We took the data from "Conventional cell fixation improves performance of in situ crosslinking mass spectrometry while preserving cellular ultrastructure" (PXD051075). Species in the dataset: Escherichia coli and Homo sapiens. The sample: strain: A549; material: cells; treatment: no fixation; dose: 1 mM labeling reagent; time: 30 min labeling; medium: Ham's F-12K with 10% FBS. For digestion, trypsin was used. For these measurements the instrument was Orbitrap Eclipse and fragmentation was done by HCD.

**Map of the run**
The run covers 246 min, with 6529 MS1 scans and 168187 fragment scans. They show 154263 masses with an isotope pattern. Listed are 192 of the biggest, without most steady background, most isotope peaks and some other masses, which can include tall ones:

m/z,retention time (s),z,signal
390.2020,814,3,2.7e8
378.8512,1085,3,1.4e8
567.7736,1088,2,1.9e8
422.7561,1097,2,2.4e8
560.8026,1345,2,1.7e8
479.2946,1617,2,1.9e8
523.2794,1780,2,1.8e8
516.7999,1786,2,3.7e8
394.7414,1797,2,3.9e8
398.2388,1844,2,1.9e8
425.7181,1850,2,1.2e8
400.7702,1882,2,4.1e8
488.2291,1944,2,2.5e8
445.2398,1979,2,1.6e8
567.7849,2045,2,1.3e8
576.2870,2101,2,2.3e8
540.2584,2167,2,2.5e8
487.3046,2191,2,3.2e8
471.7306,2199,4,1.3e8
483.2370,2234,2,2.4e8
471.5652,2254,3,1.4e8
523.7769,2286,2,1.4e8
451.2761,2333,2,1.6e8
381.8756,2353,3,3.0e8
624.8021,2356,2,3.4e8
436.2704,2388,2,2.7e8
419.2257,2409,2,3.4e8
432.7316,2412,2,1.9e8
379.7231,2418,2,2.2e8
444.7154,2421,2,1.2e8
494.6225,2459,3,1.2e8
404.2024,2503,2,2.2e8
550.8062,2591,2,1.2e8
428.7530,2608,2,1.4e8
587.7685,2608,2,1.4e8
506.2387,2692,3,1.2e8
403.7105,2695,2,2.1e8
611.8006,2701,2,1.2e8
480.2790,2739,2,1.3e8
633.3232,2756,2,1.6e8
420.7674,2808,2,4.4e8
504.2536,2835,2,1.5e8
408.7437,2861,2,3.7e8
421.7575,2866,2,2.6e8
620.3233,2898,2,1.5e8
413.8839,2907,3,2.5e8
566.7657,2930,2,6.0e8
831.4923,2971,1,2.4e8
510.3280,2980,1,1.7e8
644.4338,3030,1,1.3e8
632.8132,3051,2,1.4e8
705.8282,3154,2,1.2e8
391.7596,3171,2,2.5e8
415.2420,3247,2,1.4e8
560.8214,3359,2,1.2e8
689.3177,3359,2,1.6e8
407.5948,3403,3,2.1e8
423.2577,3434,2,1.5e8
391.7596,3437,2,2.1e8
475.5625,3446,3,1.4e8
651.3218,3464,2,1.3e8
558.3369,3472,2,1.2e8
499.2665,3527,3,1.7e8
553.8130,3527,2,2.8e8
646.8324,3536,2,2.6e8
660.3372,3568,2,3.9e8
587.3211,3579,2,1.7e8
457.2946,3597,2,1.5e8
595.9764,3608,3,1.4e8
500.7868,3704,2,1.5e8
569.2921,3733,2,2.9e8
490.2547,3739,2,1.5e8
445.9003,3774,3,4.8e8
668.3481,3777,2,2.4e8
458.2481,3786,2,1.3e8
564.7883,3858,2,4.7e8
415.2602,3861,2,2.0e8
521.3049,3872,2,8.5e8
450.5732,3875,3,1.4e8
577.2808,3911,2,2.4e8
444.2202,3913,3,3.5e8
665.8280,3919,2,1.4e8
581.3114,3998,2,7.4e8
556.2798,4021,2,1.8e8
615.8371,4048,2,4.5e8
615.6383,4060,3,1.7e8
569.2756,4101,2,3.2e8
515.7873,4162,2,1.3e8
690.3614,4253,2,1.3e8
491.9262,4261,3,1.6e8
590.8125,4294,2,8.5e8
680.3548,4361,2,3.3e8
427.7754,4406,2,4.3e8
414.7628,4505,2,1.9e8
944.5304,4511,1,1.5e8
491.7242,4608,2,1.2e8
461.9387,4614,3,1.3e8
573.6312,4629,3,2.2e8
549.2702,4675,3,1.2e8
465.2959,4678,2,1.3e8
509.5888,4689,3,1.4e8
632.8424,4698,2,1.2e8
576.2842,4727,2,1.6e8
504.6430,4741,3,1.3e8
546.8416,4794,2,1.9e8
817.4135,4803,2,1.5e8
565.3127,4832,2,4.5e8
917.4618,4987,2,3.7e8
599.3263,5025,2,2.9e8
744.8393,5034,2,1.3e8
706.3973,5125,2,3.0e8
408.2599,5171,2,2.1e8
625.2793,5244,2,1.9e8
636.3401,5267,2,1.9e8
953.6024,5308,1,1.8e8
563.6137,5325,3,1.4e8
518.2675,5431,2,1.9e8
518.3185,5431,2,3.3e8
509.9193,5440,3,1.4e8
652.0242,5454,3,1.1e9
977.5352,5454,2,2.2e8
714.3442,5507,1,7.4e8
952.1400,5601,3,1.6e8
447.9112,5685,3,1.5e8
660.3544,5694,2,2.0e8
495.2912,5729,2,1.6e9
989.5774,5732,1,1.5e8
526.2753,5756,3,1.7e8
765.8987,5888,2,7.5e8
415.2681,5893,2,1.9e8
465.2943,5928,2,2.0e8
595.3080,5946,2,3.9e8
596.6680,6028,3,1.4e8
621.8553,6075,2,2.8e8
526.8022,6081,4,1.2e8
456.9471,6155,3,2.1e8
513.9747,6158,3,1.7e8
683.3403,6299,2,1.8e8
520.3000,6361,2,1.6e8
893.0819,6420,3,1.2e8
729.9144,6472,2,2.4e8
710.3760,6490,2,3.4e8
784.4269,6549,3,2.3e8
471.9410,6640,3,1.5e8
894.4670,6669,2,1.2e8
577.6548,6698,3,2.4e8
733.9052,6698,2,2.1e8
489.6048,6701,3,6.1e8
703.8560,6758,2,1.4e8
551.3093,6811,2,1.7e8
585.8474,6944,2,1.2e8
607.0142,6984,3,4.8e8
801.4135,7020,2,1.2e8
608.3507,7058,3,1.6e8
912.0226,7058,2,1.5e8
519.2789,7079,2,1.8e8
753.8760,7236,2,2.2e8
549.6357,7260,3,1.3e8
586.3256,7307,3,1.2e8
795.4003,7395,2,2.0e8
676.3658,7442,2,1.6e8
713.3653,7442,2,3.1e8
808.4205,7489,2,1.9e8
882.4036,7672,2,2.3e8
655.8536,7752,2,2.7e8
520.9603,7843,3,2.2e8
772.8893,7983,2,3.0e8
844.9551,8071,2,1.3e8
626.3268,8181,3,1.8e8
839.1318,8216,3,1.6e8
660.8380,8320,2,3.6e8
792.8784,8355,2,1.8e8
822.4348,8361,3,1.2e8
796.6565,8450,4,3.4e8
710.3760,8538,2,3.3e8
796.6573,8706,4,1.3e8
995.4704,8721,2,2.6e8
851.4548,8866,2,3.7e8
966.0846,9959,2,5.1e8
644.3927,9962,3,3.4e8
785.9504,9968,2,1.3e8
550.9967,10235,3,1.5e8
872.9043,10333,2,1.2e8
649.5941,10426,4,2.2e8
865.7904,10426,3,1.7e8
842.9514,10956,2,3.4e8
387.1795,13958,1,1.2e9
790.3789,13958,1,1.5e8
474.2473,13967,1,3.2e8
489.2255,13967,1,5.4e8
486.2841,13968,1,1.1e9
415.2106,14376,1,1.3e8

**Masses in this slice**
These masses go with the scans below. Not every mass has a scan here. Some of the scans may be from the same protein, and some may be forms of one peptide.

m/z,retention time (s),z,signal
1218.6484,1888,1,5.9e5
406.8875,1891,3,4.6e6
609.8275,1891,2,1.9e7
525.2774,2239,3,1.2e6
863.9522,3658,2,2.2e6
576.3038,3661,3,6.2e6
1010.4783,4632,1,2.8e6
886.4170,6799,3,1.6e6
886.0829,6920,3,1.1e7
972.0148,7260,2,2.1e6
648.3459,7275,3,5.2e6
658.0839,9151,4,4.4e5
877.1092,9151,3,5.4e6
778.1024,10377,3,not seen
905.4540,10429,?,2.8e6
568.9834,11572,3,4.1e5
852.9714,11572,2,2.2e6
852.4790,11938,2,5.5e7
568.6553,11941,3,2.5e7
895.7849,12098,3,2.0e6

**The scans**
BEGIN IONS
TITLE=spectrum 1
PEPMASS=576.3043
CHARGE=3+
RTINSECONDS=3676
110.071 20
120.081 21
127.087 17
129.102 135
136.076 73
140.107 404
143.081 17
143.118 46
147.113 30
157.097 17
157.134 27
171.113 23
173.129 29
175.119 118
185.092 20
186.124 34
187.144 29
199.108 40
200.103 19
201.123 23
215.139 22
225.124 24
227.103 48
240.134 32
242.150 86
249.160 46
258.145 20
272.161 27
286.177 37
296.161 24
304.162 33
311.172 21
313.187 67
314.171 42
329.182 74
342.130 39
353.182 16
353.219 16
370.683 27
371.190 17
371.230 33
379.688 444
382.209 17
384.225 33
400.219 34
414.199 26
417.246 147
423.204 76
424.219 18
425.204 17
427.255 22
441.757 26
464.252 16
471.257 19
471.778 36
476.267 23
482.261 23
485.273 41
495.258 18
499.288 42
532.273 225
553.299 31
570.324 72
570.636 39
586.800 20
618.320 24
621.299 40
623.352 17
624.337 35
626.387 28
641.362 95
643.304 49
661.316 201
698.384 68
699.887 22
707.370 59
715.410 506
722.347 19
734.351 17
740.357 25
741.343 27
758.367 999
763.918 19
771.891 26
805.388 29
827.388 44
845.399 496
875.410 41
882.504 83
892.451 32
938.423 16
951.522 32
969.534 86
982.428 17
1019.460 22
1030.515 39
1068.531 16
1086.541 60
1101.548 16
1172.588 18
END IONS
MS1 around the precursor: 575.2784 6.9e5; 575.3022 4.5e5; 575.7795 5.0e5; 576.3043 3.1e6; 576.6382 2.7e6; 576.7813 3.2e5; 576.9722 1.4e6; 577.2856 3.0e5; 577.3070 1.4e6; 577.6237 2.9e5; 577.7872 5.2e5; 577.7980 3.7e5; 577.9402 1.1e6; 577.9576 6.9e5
Match: KELQAAGK(+56.03)SPEDLER [probable]
Marked peaks:
mz,ion
143.081,internal AA
157.097,internal SP-CO
175.119,y1
185.092,internal SP
199.108,internal PE-CO
200.103,internal QA
227.103,internal PE
240.134,b2-H2O
242.150,internal LQ
258.145,b2
272.161,internal K(+56.03)S
304.162,y2
311.172,internal GK(+56.03)S-H2O
313.187,internal LQA
329.182,internal GK(+56.03)S
342.130,internal PED
353.182,internal ELQ-H2O
353.219,b3-H2O
370.683,y6-H2O++
371.190,internal ELQ
371.230,b3
379.688,y6++
384.225,internal LQAA
400.219,y3-NH3
414.199,y7-H2O++
417.246,y3
423.204,y7++
441.757,b8++
476.267,b9-H2O++
482.261,b4-NH3
485.273,b9++
499.288,b4
532.273,y4
553.299,b5-NH3
570.324,b5
623.352,b6-H2O
624.337,b6-NH3
641.362,b6
643.304,y5-H2O
661.316,y5
698.384,b7
740.357,y6-H2O
741.343,y6-NH3
758.367,y6
827.388,y7-H2O
845.399,y7
882.504,b8
951.522,b9-H2O
969.534,b9
1068.531,y9-H2O
1086.541,y9

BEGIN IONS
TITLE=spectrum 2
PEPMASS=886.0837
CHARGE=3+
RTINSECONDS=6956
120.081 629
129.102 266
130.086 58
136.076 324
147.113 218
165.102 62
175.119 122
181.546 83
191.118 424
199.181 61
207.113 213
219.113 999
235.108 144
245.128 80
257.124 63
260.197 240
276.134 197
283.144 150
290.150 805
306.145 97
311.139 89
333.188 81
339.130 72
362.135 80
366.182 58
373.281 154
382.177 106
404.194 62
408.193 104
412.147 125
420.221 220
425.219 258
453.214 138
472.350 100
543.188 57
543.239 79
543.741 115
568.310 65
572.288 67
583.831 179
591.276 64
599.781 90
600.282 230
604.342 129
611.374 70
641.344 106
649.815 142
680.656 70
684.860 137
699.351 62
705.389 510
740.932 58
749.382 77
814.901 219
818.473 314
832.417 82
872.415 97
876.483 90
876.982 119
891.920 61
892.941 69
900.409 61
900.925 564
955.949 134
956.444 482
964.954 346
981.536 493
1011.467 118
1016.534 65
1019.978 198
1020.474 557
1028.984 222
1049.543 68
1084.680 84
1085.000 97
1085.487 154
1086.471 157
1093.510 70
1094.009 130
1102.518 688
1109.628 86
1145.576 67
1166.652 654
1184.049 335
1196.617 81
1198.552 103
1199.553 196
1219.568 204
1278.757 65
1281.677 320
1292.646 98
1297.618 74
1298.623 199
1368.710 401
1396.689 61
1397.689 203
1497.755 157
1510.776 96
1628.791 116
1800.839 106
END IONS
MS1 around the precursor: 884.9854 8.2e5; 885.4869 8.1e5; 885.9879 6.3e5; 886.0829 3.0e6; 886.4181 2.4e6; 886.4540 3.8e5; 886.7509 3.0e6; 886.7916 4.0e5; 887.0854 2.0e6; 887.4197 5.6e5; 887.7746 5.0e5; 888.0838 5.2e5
Match: FAAYFQQGDMESNGK(+57.02)YITKSGTR [unlikely]; alternatively FAAYFQQGDMESNGKYITK(+57.02)SGTR [unlikely]
Too few site-determining ions to place the modification firmly.
Marked peaks (best match):
mz,ion
120.081,immonium F
136.076,immonium Y
175.119,y1
191.118,a2
207.113,internal AY-CO
219.113,b2
235.108,internal AY
257.124,internal QQ
276.134,internal FQ
283.144,internal YF-CO
290.150,b3
306.145,internal AAY
311.139,internal YF
333.188,y3
382.177,internal AYF
404.194,internal FQQ
420.221,y4
425.219,a4
453.214,b4
600.282,b5
641.344,y11++
684.860,y12++
749.382,y13++
814.901,y14++
872.415,y15++
891.920,y16-H2O++
900.925,y16++
955.949,y17-H2O++
956.444,y17-NH3++
964.954,y17++
1019.978,y18-H2O++
1020.474,y18-NH3++
1028.984,y18++
1093.510,y19-H2O++
1094.009,y19-NH3++
1102.518,y19++
1184.049,y20++
1219.568,y21++
1281.677,y11
1368.710,y12
1497.755,y13
1628.791,y14
1800.839,y16

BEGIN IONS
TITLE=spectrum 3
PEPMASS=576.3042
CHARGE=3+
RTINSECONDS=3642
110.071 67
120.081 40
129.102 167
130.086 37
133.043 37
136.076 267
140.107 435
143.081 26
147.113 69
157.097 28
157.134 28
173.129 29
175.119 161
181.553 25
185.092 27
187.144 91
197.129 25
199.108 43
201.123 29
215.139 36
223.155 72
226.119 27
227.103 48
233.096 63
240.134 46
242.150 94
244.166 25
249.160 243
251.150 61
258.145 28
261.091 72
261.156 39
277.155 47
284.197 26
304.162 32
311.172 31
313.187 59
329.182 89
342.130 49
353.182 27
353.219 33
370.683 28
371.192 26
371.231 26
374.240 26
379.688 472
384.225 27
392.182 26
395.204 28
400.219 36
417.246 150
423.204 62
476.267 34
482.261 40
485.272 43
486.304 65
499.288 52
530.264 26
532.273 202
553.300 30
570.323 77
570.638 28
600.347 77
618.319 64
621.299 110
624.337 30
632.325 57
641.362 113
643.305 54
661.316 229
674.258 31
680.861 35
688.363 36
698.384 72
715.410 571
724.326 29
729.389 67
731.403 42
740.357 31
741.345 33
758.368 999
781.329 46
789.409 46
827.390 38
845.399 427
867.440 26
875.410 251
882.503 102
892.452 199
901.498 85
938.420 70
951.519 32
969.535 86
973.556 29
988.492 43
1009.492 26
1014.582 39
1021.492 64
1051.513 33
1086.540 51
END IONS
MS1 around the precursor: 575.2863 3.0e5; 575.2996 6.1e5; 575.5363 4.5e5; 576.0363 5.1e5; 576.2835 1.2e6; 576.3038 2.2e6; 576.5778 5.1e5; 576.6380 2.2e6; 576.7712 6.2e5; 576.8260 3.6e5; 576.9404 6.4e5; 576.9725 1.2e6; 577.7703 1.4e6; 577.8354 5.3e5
Same precursor as scan 1. The peaks in common include scan 1's y3, y4, y5, y6, y6++, y7, y7++ and y9.
Match: KELQAAGK(+56.03)SPEDLER [probable]
Marked peaks:
mz,ion
143.081,internal AA
157.097,internal SP-CO
175.119,y1
185.092,internal SP
199.108,internal PE-CO
227.103,internal PE
240.134,b2-H2O
242.150,internal LQ
258.145,b2
277.155,b5-NH3++
304.162,y2
311.172,internal GK(+56.03)S-H2O
313.187,internal LQA
329.182,internal GK(+56.03)S
342.130,internal PED
353.182,internal ELQ-H2O
353.219,b3-H2O
370.683,y6-H2O++
371.192,internal ELQ
371.231,b3
379.688,y6++
384.225,internal LQAA
400.219,y3-NH3
417.246,y3
423.204,y7++
476.267,b9-H2O++
482.261,b4-NH3
485.272,b9++
499.288,b4
532.273,y4
553.300,b5-NH3
570.323,b5
624.337,b6-NH3
641.362,b6
643.305,y5-H2O
661.316,y5
698.384,b7
740.357,y6-H2O
741.345,y6-NH3
758.368,y6
827.390,y7-H2O
845.399,y7
882.503,b8
951.519,b9-H2O
969.535,b9
1086.540,y9

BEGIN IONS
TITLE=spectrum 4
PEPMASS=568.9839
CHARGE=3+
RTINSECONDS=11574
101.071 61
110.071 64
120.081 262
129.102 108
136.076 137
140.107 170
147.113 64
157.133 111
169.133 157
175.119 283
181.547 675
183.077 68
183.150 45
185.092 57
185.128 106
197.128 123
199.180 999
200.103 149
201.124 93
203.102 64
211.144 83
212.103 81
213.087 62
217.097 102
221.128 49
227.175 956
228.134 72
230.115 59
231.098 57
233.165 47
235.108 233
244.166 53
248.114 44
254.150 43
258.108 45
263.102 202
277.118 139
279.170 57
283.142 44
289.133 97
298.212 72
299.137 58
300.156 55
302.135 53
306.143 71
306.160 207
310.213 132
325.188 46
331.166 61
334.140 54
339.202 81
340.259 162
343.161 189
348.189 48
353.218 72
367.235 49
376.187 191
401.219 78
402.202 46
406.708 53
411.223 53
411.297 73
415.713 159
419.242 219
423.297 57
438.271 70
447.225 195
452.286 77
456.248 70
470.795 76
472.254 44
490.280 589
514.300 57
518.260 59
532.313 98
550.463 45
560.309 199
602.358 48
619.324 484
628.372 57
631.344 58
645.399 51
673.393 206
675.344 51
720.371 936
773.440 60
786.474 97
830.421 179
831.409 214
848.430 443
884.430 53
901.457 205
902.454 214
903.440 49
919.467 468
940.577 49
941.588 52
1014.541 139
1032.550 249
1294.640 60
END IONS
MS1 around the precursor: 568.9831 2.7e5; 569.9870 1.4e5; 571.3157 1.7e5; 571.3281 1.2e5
Match: ILLAN(+0.98)FLAQTEALMR [probable]
Marked peaks:
mz,ion
101.071,immonium Q
120.081,immonium F
157.133,internal LA-CO
175.119,y1
185.128,internal LA
199.180,a2
200.103,internal AQ
203.102,internal TE-CO
212.103,internal QT-H2O
213.087,internal TE-H2O
227.175,b2
230.115,internal QT
231.098,internal TE
235.108,internal N(+0.98)F-CO
263.102,internal N(+0.98)F
289.133,y2-NH3
298.212,internal LLA
300.156,internal LAN(+0.98)
302.135,internal TEA
306.160,y2
334.140,internal AN(+0.98)F
340.259,b3
376.187,internal N(+0.98)FL
411.297,b4
415.713,y7-H2O++
419.242,y3
447.225,internal LAN(+0.98)F
490.280,y4
619.324,y5
645.399,a6
673.393,b6
720.371,y6
786.474,b7
830.421,y7-H2O
831.409,y7-NH3
848.430,y7
901.457,y8-H2O
902.454,y8-H2O isotope
919.467,y8
1014.541,y9-H2O
1032.550,y9
1294.640,y11

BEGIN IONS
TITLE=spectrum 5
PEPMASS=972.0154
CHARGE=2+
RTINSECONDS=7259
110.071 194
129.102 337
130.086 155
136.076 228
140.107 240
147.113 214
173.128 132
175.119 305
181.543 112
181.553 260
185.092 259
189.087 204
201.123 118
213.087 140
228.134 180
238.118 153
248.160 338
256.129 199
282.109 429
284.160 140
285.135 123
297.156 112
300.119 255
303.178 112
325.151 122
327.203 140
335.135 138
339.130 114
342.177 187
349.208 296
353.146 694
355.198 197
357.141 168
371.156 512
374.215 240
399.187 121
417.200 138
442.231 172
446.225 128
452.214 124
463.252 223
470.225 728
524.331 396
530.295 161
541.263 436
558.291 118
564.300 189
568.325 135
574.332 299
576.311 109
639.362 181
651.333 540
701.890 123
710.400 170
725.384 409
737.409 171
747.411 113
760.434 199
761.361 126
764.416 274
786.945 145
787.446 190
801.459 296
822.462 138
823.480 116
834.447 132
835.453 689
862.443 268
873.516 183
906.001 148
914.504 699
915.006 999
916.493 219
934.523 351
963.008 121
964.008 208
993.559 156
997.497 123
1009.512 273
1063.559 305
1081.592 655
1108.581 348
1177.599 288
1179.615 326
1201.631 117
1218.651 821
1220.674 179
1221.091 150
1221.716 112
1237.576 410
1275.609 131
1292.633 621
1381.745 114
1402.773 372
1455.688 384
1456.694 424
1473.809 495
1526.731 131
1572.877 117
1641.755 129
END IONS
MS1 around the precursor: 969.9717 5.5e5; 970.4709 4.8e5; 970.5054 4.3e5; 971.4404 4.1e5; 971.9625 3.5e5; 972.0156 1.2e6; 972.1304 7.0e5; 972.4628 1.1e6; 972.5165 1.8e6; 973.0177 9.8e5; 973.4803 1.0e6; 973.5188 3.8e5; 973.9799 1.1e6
Match: DPSAVAK(+56.03)HFVALSTNTTK [probable]
Marked peaks:
mz,ion
110.071,immonium H
129.102,y1-H2O
130.086,y1-NH3
147.113,y1
173.128,internal LS-CO
185.092,a2
189.087,internal ST
201.123,internal LS
213.087,b2
238.118,internal PSA-H2O
248.160,y2
256.129,internal PSA
282.109,b3-H2O
285.135,internal HF
300.119,b3
349.208,y3
353.146,b4-H2O
355.198,internal PSAV
371.156,b4
442.231,a5
446.225,y4-NH3
452.214,b5-H2O
463.252,y4
470.225,b5
541.263,b6
564.300,y5
568.325,internal K(+56.03)HFV
651.333,y6
701.890,y12++
725.384,b7
737.409,y13++
764.416,y7
786.945,y14++
787.446,y14++ isotope
822.462,y15++
834.447,a8
835.453,y8
862.443,b8
914.504,y17++
915.006,y17++ isotope
934.523,y9
963.008,parent-H2O++
1009.512,b9
1081.592,y10
1108.581,b10
1179.615,b11
1201.631,y11-NH3
1218.651,y11
1402.773,y12
1473.809,y13
1572.877,y14

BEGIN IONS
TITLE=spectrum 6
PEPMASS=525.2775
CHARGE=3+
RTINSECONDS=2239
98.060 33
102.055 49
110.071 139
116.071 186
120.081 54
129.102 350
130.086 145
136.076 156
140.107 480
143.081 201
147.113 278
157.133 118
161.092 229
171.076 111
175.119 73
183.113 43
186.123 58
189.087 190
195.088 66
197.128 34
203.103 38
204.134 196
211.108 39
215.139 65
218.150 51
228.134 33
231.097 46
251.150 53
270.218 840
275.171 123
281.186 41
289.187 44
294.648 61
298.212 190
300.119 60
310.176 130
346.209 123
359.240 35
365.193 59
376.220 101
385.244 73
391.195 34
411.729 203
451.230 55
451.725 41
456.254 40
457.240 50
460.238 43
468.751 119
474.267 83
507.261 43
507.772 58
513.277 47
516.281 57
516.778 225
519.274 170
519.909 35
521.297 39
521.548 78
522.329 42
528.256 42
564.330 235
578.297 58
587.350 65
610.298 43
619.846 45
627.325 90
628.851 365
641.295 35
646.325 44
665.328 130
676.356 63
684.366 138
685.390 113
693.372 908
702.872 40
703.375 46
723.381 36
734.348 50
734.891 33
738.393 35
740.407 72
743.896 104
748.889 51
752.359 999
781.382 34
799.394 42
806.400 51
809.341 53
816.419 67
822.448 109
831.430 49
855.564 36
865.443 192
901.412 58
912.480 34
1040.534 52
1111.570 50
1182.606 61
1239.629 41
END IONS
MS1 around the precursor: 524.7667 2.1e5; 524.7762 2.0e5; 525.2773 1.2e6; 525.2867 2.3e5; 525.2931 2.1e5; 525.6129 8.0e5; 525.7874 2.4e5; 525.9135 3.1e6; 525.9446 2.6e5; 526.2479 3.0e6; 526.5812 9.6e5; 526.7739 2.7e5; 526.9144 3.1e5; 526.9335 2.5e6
Match: STEEARK(+56.03)ELQAAGK [probable]
Marked peaks:
mz,ion
102.055,immonium E
129.102,y1-H2O
130.086,y1-NH3
147.113,y1
161.092,a2
171.076,b2-H2O
186.123,y2-H2O
189.087,b2
204.134,y2
275.171,y3
300.119,b3-H2O
346.209,y4
457.240,y5-NH3
474.267,y5
519.274,parent-H2O+++
564.330,y10++
587.350,y6
619.846,y11-H2O++
628.851,y11++
684.366,y12-H2O++
693.372,y12++
734.891,y13-H2O++
743.896,y13++

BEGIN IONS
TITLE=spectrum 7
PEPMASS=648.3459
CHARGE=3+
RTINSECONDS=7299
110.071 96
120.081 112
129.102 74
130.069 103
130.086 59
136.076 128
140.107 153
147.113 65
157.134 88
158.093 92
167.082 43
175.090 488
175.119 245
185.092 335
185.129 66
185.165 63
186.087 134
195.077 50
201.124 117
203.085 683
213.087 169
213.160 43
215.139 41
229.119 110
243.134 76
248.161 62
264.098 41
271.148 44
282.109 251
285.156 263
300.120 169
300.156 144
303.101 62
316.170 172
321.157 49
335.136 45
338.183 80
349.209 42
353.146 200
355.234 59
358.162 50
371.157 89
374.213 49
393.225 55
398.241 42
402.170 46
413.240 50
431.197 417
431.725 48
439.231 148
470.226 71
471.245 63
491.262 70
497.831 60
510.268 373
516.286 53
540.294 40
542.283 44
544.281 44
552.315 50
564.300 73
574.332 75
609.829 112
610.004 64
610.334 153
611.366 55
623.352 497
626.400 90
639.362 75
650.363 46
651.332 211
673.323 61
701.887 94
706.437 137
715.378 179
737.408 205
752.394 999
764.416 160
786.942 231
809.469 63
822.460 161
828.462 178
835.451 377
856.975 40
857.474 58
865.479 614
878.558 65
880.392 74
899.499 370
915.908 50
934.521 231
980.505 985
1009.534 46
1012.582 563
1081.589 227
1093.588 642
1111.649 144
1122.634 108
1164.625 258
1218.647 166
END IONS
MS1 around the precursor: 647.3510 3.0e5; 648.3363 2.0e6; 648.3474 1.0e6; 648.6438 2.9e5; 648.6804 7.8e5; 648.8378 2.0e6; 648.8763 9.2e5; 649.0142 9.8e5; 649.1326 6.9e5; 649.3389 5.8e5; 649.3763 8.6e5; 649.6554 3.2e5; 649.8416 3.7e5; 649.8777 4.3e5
Same neutral mass as scan 5, at another charge. The peaks in common include scan 5's y8, y9, y10, y11, y12++, y13++, y14++ and y15++.
Match: DPSAVAK(+56.03)HFVALSTNTTK [probable]
Marked peaks:
mz,ion
110.071,immonium H
120.081,immonium F
129.102,y1-H2O
130.086,y1-NH3
147.113,y1
185.092,a2
195.077,b2-H2O
213.087,b2
248.161,y2
282.109,b3-H2O
300.120,b3
349.209,y3
353.146,b4-H2O
355.234,internal VAK(+56.03)
371.157,b4
393.225,internal AK(+56.03)H
431.725,b8++
470.226,b5
540.294,internal AK(+56.03)HF
564.300,y5
609.829,y11++
610.004,y17+++
610.334,y11++ isotope
651.332,y6
701.887,y12++
737.408,y13++
764.416,y7
786.942,y14++
822.460,y15++
835.451,y8
856.975,y16-H2O++
857.474,y16-H2O++ isotope
934.521,y9
1081.589,y10
1218.647,y11

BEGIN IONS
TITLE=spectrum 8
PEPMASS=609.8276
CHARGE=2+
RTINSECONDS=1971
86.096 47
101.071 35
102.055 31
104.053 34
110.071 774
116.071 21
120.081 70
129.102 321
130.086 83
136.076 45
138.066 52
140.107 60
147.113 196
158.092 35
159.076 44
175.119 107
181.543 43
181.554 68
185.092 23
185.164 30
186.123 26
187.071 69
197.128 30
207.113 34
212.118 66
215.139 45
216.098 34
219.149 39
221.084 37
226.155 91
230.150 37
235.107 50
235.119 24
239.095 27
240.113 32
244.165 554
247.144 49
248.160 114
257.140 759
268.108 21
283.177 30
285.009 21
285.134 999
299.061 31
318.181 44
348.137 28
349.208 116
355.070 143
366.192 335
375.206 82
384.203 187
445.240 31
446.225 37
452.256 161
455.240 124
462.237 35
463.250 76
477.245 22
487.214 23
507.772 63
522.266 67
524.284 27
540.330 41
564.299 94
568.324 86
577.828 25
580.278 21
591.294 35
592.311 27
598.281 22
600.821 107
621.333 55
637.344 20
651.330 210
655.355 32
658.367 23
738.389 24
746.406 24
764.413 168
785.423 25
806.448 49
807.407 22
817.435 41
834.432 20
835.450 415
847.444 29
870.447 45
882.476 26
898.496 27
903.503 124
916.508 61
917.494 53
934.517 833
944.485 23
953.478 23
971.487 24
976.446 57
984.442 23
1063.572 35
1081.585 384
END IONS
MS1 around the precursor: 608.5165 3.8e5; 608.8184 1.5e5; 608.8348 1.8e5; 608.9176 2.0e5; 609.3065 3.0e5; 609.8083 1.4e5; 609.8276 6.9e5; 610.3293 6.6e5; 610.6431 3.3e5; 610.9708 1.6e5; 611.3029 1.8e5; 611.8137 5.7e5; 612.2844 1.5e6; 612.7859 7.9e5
Relative to scan 7, this peptide measures about 724.38 Da lighter. Recurring here: scan 7's y2, y3, y5, y6, y7, y8, y9 and y10.
Match: HFVALSTNTTK [confident]
Marked peaks:
mz,ion
86.096,immonium L/I
110.071,immonium H
120.081,immonium F
129.102,y1-H2O
130.086,y1-NH3
147.113,y1
216.098,internal TN
219.149,internal FV-CO
230.150,y2-H2O
247.144,internal FV
248.160,y2
257.140,a2
285.134,b2
318.181,internal FVA
349.208,y3
366.192,b3-H2O
384.203,b3
445.240,y4-H2O
446.225,y4-NH3
455.240,b4
463.250,y4
477.245,b9-H2O++
540.330,a5
564.299,y5
568.324,b5
600.821,parent-H2O++
637.344,b6-H2O
651.330,y6
655.355,b6
738.389,b7-H2O
746.406,y7-H2O
764.413,y7
817.435,y8-H2O
835.450,y8
870.447,b8
916.508,y9-H2O
917.494,y9-NH3
934.517,y9
953.478,b9-H2O
971.487,b9
1063.572,y10-H2O
1081.585,y10

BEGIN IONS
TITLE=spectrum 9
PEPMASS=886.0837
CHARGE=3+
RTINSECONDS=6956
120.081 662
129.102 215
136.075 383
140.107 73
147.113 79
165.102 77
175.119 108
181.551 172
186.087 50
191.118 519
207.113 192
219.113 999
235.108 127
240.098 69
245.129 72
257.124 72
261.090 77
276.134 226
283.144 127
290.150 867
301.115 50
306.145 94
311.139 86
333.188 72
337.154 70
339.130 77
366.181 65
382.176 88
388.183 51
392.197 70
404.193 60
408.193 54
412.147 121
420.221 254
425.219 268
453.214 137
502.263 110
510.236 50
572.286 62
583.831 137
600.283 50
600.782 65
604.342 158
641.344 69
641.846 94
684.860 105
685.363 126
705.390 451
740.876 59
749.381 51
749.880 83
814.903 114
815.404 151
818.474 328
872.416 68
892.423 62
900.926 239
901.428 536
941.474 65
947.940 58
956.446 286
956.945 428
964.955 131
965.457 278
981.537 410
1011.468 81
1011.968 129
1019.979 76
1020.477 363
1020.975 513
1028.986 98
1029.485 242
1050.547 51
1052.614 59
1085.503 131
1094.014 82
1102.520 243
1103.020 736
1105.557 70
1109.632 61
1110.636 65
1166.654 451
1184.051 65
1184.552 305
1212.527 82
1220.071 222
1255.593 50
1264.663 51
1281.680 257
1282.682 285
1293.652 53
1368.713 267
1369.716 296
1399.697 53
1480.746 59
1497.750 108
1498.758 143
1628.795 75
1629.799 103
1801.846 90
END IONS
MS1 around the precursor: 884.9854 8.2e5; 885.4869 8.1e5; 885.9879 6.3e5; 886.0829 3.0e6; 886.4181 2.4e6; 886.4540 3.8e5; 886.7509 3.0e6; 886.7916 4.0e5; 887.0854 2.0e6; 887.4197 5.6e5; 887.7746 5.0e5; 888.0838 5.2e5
Match: FAAYFQQGDMESNGK(+57.02)YITKSGTR [unlikely]; alternatively FAAYFQQGDMESNGKYITK(+57.02)SGTR [unlikely]
Too few site-determining ions to place the modification firmly.
Marked peaks (best match):
mz,ion
120.081,immonium F
136.075,immonium Y
175.119,y1
191.118,a2
219.113,b2
290.150,b3
301.115,internal QGD
306.145,internal AAY
333.188,y3
382.176,internal AYF
404.193,internal FQQ
420.221,y4
425.219,a4
453.214,b4
510.236,internal AYFQ
572.286,a5
600.283,b5
641.344,y11++
641.846,y11++ isotope
684.860,y12++
685.363,y12++ isotope
740.876,y13-NH3++
749.381,y13++
749.880,y13++ isotope
814.903,y14++
815.404,y14++ isotope
872.416,y15++
892.423,y16-NH3++
900.926,y16++
956.446,y17-NH3++
956.945,y17-NH3++ isotope
964.955,y17++
965.457,y17++ isotope
1019.979,y18-H2O++
1020.477,y18-NH3++
1020.975,y18-NH3++ isotope
1028.986,y18++
1094.014,y19-NH3++
1102.520,y19++
1110.636,y9
1184.051,y20++
1264.663,y11-NH3
1281.680,y11
1282.682,y11 isotope
1368.713,y12
1369.716,y12 isotope
1480.746,y13-NH3
1497.750,y13
1498.758,y13 isotope
1628.795,y14
1629.799,y14 isotope

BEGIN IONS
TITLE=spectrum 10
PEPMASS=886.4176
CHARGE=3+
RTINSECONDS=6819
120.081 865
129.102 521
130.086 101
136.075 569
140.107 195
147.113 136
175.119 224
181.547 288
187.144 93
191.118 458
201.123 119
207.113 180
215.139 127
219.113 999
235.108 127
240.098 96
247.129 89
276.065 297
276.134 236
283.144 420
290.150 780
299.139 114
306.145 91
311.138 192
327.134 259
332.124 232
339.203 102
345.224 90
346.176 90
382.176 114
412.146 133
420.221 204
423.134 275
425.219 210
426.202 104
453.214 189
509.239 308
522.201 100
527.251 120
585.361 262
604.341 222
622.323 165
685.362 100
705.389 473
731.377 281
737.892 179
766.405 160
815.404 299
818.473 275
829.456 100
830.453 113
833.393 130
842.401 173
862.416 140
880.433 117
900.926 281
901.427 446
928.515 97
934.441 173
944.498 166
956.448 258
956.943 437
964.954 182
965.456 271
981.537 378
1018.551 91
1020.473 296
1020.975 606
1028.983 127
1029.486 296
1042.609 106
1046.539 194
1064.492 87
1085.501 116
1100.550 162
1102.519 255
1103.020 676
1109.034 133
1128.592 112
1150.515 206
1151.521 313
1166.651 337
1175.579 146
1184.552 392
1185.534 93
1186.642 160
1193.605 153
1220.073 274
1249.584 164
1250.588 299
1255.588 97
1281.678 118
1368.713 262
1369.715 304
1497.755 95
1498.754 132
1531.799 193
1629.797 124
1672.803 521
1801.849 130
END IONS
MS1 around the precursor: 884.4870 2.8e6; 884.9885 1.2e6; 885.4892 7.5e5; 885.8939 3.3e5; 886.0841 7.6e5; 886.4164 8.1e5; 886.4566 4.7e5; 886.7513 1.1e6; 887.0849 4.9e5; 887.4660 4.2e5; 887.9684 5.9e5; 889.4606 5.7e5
Match: FAAYFQQGDMESNGK(+58.01)YITKSGTR [unlikely]; alternatively FAAYFQQGDMESNGKYITK(+58.01)SGTR [unlikely]
Too few site-determining ions to place the modification firmly.
Marked peaks (best match):
mz,ion
120.081,immonium F
136.075,immonium Y
175.119,y1
187.144,internal IT-CO
191.118,a2
207.113,internal AY-CO
215.139,internal IT
219.113,b2
235.108,internal AY
276.134,internal FQ
283.144,internal YF-CO
290.150,b3
306.145,internal AAY
311.138,internal YF
382.176,internal AYF
420.221,y4
425.219,a4
453.214,b4
685.362,y12++
815.404,y14++
901.427,y16++
956.448,y17-H2O++
956.943,y17-NH3++
965.456,y17++
1020.473,y18-H2O++
1020.975,y18-NH3++
1029.486,y18++
1103.020,y19++
1184.552,y20++
1220.073,y21++
1255.588,y22++
1369.715,y12
1498.754,y13
1629.797,y14
1801.849,y16

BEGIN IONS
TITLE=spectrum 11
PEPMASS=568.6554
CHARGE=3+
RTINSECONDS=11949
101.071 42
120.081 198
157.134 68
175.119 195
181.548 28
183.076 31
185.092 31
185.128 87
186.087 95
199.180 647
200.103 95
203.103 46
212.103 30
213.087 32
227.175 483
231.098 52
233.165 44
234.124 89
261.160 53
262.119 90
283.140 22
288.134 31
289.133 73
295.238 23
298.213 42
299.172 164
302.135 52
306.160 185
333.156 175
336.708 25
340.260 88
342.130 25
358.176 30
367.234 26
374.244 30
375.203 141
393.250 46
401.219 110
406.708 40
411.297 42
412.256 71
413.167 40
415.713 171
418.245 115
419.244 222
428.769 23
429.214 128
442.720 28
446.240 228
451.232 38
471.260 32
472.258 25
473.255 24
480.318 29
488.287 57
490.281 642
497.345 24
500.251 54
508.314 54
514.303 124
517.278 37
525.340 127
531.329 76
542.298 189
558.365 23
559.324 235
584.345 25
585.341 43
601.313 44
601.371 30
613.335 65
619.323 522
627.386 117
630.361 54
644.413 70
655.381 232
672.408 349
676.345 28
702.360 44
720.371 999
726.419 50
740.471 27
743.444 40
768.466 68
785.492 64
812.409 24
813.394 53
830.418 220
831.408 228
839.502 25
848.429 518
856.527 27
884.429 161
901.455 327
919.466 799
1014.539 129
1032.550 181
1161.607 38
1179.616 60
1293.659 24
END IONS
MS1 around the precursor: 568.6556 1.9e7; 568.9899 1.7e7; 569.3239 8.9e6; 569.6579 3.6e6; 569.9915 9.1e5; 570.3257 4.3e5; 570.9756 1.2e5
Relative to scan 4, this peptide measures about 0.99 Da lighter. Shared peaks include scan 4's y2, y3, y4, y5, y6, y7, y8 and y9. Moved by the same mass: scan 4's b6 to 672.408, b7 to 785.492, y11 to 1293.659.
Match: ILLANFLAQTEALMR [confident]
Marked peaks:
mz,ion
101.071,immonium Q
120.081,immonium F
157.134,internal LA-CO
175.119,y1
185.128,internal LA
186.087,internal AN
199.180,a2
200.103,internal AQ
203.103,internal TE-CO
213.087,internal TE-H2O
227.175,b2
231.098,internal TE
233.165,internal FL-CO
234.124,internal NF-CO
261.160,internal FL
262.119,internal NF
289.133,y2-NH3
298.213,internal LLA
299.172,internal LAN
302.135,internal TEA
306.160,y2
333.156,internal ANF
340.260,b3
375.203,internal NFL
411.297,b4
412.256,internal LLAN
415.713,y7-H2O++
419.244,y3
446.240,internal LANF
451.232,y8-H2O++
473.255,y4-NH3
490.281,y4
497.345,a5
508.314,b5-NH3
525.340,b5
601.313,y5-H2O
619.323,y5
644.413,a6
655.381,b6-NH3
672.408,b6
702.360,y6-H2O
720.371,y6
768.466,b7-NH3
785.492,b7
830.418,y7-H2O
831.408,y7-NH3
839.502,b8-NH3
848.429,y7
856.527,b8
901.455,y8-H2O
919.466,y8
1014.539,y9-H2O
1032.550,y9
1161.607,y10-H2O
1179.616,y10
1293.659,y11

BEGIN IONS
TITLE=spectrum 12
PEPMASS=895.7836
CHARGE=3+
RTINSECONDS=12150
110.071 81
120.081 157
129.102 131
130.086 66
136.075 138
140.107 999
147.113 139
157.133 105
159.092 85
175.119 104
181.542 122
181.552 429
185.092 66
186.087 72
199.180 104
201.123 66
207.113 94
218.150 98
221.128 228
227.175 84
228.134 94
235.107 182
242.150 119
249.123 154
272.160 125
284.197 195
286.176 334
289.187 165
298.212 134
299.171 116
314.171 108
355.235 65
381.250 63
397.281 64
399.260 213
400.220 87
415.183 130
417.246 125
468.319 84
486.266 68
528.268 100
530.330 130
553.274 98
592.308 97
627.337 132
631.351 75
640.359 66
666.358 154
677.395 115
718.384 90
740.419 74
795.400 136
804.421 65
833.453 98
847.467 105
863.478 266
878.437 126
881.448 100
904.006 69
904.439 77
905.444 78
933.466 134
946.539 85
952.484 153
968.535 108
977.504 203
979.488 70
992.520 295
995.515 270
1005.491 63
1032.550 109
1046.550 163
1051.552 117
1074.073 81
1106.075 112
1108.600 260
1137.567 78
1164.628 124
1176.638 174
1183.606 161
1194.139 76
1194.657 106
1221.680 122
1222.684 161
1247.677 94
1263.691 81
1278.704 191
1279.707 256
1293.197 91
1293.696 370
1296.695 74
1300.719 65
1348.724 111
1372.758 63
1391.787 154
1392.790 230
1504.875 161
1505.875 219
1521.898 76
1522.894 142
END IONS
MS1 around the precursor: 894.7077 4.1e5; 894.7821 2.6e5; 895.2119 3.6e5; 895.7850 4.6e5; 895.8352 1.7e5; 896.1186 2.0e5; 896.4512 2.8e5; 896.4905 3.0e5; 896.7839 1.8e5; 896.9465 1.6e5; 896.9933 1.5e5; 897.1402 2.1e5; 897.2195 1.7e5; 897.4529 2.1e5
Match: TFTTQETITNAETAK(+56.03)EWFLQAAK [probable]
Marked peaks:
mz,ion
120.081,immonium F
129.102,y1-H2O
130.086,y1-NH3
147.113,y1
159.092,immonium W
201.123,y2-NH3
218.150,y2
221.128,a2
249.123,b2
272.160,y3-NH3
289.187,y3
400.220,y4-NH3
417.246,y4
530.330,y5
666.358,y11-NH3++
677.395,y6
863.478,y7
904.439,b8-H2O
905.444,b8-H2O isotope
992.520,y8
1005.491,b9-H2O
1176.638,y9
1247.677,y10
1348.724,y11

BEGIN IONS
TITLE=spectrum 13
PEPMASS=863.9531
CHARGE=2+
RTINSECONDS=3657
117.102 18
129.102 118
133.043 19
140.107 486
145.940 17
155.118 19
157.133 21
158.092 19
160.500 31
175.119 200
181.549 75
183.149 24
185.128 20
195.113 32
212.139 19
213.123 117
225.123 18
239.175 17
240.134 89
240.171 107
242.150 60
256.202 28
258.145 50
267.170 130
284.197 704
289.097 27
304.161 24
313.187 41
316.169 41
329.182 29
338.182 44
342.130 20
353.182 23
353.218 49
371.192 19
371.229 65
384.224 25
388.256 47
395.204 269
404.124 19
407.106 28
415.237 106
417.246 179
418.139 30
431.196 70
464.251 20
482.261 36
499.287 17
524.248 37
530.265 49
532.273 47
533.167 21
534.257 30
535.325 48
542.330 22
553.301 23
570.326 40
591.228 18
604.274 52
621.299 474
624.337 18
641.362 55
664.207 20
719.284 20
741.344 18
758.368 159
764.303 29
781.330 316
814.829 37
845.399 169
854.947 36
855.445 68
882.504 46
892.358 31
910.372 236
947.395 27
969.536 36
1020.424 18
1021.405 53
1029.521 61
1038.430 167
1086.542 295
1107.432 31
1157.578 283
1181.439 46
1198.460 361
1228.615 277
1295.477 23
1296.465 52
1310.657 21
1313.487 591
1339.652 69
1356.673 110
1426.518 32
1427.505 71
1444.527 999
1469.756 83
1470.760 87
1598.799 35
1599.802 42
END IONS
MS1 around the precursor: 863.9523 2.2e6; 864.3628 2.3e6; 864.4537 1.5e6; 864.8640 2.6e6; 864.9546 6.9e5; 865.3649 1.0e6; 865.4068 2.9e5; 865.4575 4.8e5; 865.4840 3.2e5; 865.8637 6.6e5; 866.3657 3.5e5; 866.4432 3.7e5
Same neutral mass as scan 1, in a different charge state and at about the same time. Shared peaks include scan 1's b9, y1, y2, y3, y4, y6, y7 and y9.
Match: KELQAAGK(+56.03)SPEDLER [probable]
Marked peaks:
mz,ion
158.092,y1-NH3
175.119,y1
240.134,b2-H2O
258.145,b2
304.161,y2
313.187,internal LQA
329.182,internal GK(+56.03)S
342.130,internal PED
353.182,internal ELQ-H2O
353.218,b3-H2O
371.192,internal ELQ
371.229,b3
384.224,internal LQAA
417.246,y3
482.261,b4-NH3
499.287,b4
532.273,y4
542.330,a5
553.301,b5-NH3
570.326,b5
624.337,b6-NH3
641.362,b6
741.344,y6-NH3
758.368,y6
845.399,y7
854.947,parent-H2O++
855.445,parent-NH3++
882.504,b8
969.536,b9
1029.521,y8
1086.542,y9
1157.578,y10
1228.615,y11
1310.657,b12
1339.652,y12-NH3
1356.673,y12
1469.756,y13
1470.760,y13 isotope
1598.799,y14
1599.802,y14 isotope

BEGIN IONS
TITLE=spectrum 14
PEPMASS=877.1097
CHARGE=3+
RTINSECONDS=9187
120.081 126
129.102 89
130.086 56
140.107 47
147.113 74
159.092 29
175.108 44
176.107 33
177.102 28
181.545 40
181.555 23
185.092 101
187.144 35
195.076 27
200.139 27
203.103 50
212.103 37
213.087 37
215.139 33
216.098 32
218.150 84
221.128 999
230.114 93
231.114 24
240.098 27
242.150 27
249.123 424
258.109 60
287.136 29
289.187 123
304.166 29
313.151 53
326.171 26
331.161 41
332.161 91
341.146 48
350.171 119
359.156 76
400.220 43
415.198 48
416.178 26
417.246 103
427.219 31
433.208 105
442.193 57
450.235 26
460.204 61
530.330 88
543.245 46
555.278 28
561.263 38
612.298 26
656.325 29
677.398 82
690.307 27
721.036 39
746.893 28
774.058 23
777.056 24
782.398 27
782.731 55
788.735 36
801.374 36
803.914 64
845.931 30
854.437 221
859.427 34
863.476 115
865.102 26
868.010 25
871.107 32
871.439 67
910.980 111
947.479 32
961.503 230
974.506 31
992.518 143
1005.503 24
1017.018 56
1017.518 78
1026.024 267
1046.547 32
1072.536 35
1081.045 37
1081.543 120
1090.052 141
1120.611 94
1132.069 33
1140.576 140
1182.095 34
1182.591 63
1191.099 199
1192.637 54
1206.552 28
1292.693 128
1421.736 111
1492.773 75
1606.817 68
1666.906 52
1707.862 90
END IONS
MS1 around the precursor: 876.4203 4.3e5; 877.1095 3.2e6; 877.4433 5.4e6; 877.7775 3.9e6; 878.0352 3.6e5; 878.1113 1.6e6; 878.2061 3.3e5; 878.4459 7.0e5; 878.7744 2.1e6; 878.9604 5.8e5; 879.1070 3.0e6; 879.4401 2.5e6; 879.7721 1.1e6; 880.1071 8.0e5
Against scan 12, the neutral mass is about 56.02 Da lighter. Recurring here: that scan's y1, y2, y3, y4, y5, y6, y7 and y8. Moved by the same mass: that scan's y9 to 1120.611, y11 to 1292.693.
Match: TFTTQETITNAETAKEWFLQAAK [confident]
Marked peaks:
mz,ion
120.081,immonium F
129.102,y1-H2O
130.086,y1-NH3
147.113,y1
159.092,immonium W
175.108,internal TT-CO
185.092,internal TT-H2O
187.144,internal TI-CO
200.139,y2-H2O
203.103,internal TT
212.103,internal TQ-H2O
215.139,internal TI
216.098,internal TN
218.150,y2
221.128,a2
230.114,internal TQ
231.114,b2-H2O
240.098,internal QE-H2O
242.150,internal LQ
249.123,b2
258.109,internal QE
287.136,internal TNA
289.187,y3
313.151,internal TTQ-H2O
331.161,internal TTQ
332.161,b3-H2O
341.146,internal TQE-H2O
350.171,b3
359.156,internal TQE
400.220,y4-NH3
416.178,internal TNAE
417.246,y4
433.208,b4-H2O
460.204,internal TTQE
530.330,y5
561.263,b5-H2O
677.398,y6
690.307,b6-H2O
746.893,y13++
803.914,y14++
845.931,y15-NH3++
854.437,y15++
863.476,y7
871.107,parent-H2O+++
871.439,parent-NH3+++
910.980,y16++
961.503,y17++
974.506,y8-H2O
992.518,y8
1017.018,y18-H2O++
1017.518,y18-NH3++
1026.024,y18++
1081.045,y19-H2O++
1081.543,y19-NH3++
1090.052,y19++
1120.611,y9
1132.069,y20-NH3++
1140.576,y20++
1182.095,y21-H2O++
1182.591,y21-NH3++
1191.099,y21++
1292.693,y11
1421.736,y12
1492.773,y13
1606.817,y14
1707.862,y15

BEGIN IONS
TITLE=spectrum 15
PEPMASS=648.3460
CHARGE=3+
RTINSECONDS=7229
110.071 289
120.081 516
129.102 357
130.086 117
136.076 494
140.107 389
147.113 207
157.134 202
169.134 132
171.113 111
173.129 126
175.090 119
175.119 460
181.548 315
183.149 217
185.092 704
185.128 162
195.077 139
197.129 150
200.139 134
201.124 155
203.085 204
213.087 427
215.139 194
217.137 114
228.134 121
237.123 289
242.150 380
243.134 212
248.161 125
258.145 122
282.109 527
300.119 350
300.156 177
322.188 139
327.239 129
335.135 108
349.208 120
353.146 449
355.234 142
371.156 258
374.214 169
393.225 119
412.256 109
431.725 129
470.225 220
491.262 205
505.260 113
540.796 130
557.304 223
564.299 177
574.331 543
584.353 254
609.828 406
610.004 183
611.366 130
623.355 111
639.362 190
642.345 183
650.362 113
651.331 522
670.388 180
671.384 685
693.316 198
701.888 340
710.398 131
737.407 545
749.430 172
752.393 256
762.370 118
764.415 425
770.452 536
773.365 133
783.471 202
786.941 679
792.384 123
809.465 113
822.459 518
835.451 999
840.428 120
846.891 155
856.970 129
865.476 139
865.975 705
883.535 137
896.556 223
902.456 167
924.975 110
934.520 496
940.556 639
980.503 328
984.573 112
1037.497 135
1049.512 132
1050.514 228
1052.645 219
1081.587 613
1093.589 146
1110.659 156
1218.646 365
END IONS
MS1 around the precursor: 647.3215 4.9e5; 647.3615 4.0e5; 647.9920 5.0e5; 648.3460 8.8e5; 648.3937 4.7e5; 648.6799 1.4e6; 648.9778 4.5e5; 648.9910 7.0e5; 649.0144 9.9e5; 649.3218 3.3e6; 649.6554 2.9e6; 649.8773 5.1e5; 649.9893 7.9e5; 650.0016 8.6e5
The same neutral mass as scan 5, in a different charge state and at about the same time. Recurring here: scan 5's y8, y9, y10, y11, y12++, y13++, y14++ and y15++.
Match: DPSAVAK(+56.03)HFVALSTNTTK [probable]
Marked peaks:
mz,ion
110.071,immonium H
120.081,immonium F
129.102,y1-H2O
130.086,y1-NH3
147.113,y1
157.134,internal AL-CO
171.113,internal AV
173.129,internal LS-CO
185.092,a2
185.128,internal AL
195.077,b2-H2O
201.124,internal LS
213.087,b2
242.150,internal AVA
248.161,y2
258.145,internal SAV
282.109,b3-H2O
300.119,b3
322.188,internal K(+56.03)H
349.208,y3
353.146,b4-H2O
355.234,internal VAK(+56.03)
371.156,b4
393.225,internal AK(+56.03)H
431.725,b8++
470.225,b5
505.260,b9++
564.299,y5
609.828,y11++
610.004,y17+++
642.345,parent-H2O+++
651.331,y6
701.888,y12++
737.407,y13++
764.415,y7
786.941,y14++
822.459,y15++
835.451,y8
856.970,y16-H2O++
865.975,y16++
934.520,y9
1081.587,y10
1218.646,y11

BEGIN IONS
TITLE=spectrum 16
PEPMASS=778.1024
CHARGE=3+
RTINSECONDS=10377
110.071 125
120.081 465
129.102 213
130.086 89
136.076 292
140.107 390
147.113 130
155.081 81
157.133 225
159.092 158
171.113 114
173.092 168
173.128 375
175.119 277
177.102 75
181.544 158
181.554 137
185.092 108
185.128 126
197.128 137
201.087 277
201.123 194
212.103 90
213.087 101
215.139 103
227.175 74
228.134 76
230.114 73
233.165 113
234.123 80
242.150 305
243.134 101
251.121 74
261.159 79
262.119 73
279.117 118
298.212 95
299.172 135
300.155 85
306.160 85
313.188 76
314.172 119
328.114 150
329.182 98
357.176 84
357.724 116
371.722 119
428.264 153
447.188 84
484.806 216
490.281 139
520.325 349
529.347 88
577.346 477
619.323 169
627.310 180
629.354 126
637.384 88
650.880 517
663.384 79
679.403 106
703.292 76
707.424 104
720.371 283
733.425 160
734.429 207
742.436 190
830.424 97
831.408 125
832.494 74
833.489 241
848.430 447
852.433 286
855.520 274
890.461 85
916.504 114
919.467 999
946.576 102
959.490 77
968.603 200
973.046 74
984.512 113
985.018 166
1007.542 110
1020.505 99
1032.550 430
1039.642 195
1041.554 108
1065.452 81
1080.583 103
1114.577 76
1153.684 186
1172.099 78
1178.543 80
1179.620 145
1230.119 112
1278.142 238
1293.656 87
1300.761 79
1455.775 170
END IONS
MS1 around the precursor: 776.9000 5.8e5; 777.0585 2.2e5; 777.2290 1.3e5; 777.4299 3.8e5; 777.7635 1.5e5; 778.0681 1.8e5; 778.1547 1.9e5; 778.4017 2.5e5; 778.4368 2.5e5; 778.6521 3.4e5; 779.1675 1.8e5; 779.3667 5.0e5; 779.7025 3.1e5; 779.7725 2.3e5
Relative to scan 11, this peptide measures about 628.34 Da heavier. Shared peaks include that scan's y4, y5, y6, y7, y8, y9, y10 and y11. Shifted by that mass: that scan's b2 to 855.520 (b7 here), b3 to 968.603 (b8 here), b4 to 1039.642 (b9 here), b5 to 1153.684 (b10 here), b6 to 1300.761 (b11 here).
Match: GLHHK(+56.03)ILLANFLAQTEALMR [probable]
Marked peaks:
mz,ion
110.071,immonium H
120.081,immonium F
157.133,internal LA-CO
171.113,b2
173.092,internal EA-CO
175.119,y1
185.128,internal LA
201.087,internal EA
212.103,internal QT-H2O
227.175,internal IL
230.114,internal QT
233.165,internal FL-CO
234.123,internal NF-CO
261.159,internal FL
262.119,internal NF
298.212,internal K(+56.03)I
299.172,internal LAN
306.160,y2
313.188,internal LAQ
314.172,internal EAL
371.722,b6++
428.264,b7++
484.806,b8++
490.281,y4
520.325,b9++
577.346,b10++
619.323,y5
629.354,b5
650.880,b11++
707.424,b12++
720.371,y6
734.429,b13-NH3++
742.436,b6
830.424,y7-H2O
831.408,y7-NH3
848.430,y7
855.520,b7
919.467,y8
968.603,b8
1032.550,y9
1039.642,b9
1153.684,b10
1179.620,y10
1293.656,y11
1300.761,b11

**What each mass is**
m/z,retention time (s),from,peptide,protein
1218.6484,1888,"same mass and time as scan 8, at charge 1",HFVALSTNTTK,GPI
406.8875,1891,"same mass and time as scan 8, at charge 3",HFVALSTNTTK,GPI
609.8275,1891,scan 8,HFVALSTNTTK,GPI
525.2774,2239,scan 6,STEEARK(+56.03)ELQAAGK,GPI
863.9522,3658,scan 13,KELQAAGK(+56.03)SPEDLER,GPI
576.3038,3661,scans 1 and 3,KELQAAGK(+56.03)SPEDLER,GPI
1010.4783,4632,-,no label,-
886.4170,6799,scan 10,FAAYFQQGDMESNGK(+58.01)YITKSGTR (only a guess),"GPI, if the peptide is right"
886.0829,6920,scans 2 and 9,FAAYFQQGDMESNGK(+57.02)YITKSGTR (only a guess),"GPI, if the peptide is right"
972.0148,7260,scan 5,DPSAVAK(+56.03)HFVALSTNTTK,GPI
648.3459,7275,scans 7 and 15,DPSAVAK(+56.03)HFVALSTNTTK,GPI
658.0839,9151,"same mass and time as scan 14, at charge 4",TFTTQETITNAETAKEWFLQAAK,GPI
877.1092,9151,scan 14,TFTTQETITNAETAKEWFLQAAK,GPI
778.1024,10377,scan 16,GLHHK(+56.03)ILLANFLAQTEALMR,GPI
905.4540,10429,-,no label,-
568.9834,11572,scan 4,ILLAN(+0.98)FLAQTEALMR,GPI
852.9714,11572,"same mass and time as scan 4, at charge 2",ILLAN(+0.98)FLAQTEALMR,GPI
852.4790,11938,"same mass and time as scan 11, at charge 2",ILLANFLAQTEALMR,GPI
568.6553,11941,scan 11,ILLANFLAQTEALMR,GPI
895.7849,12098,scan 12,TFTTQETITNAETAK(+56.03)EWFLQAAK,GPI

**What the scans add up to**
- Scans 1, 3, 4, 5, 6, 7, 8, 11, 12, 13, 14, 15 and 16: 7 peptides of Glucose-6-phosphate isomerase (GPI, P06744). These scans cover residues 212-252, 419-438 and 441-461 of its 558 residues. Scans 2, 9 and 10 may belong here too.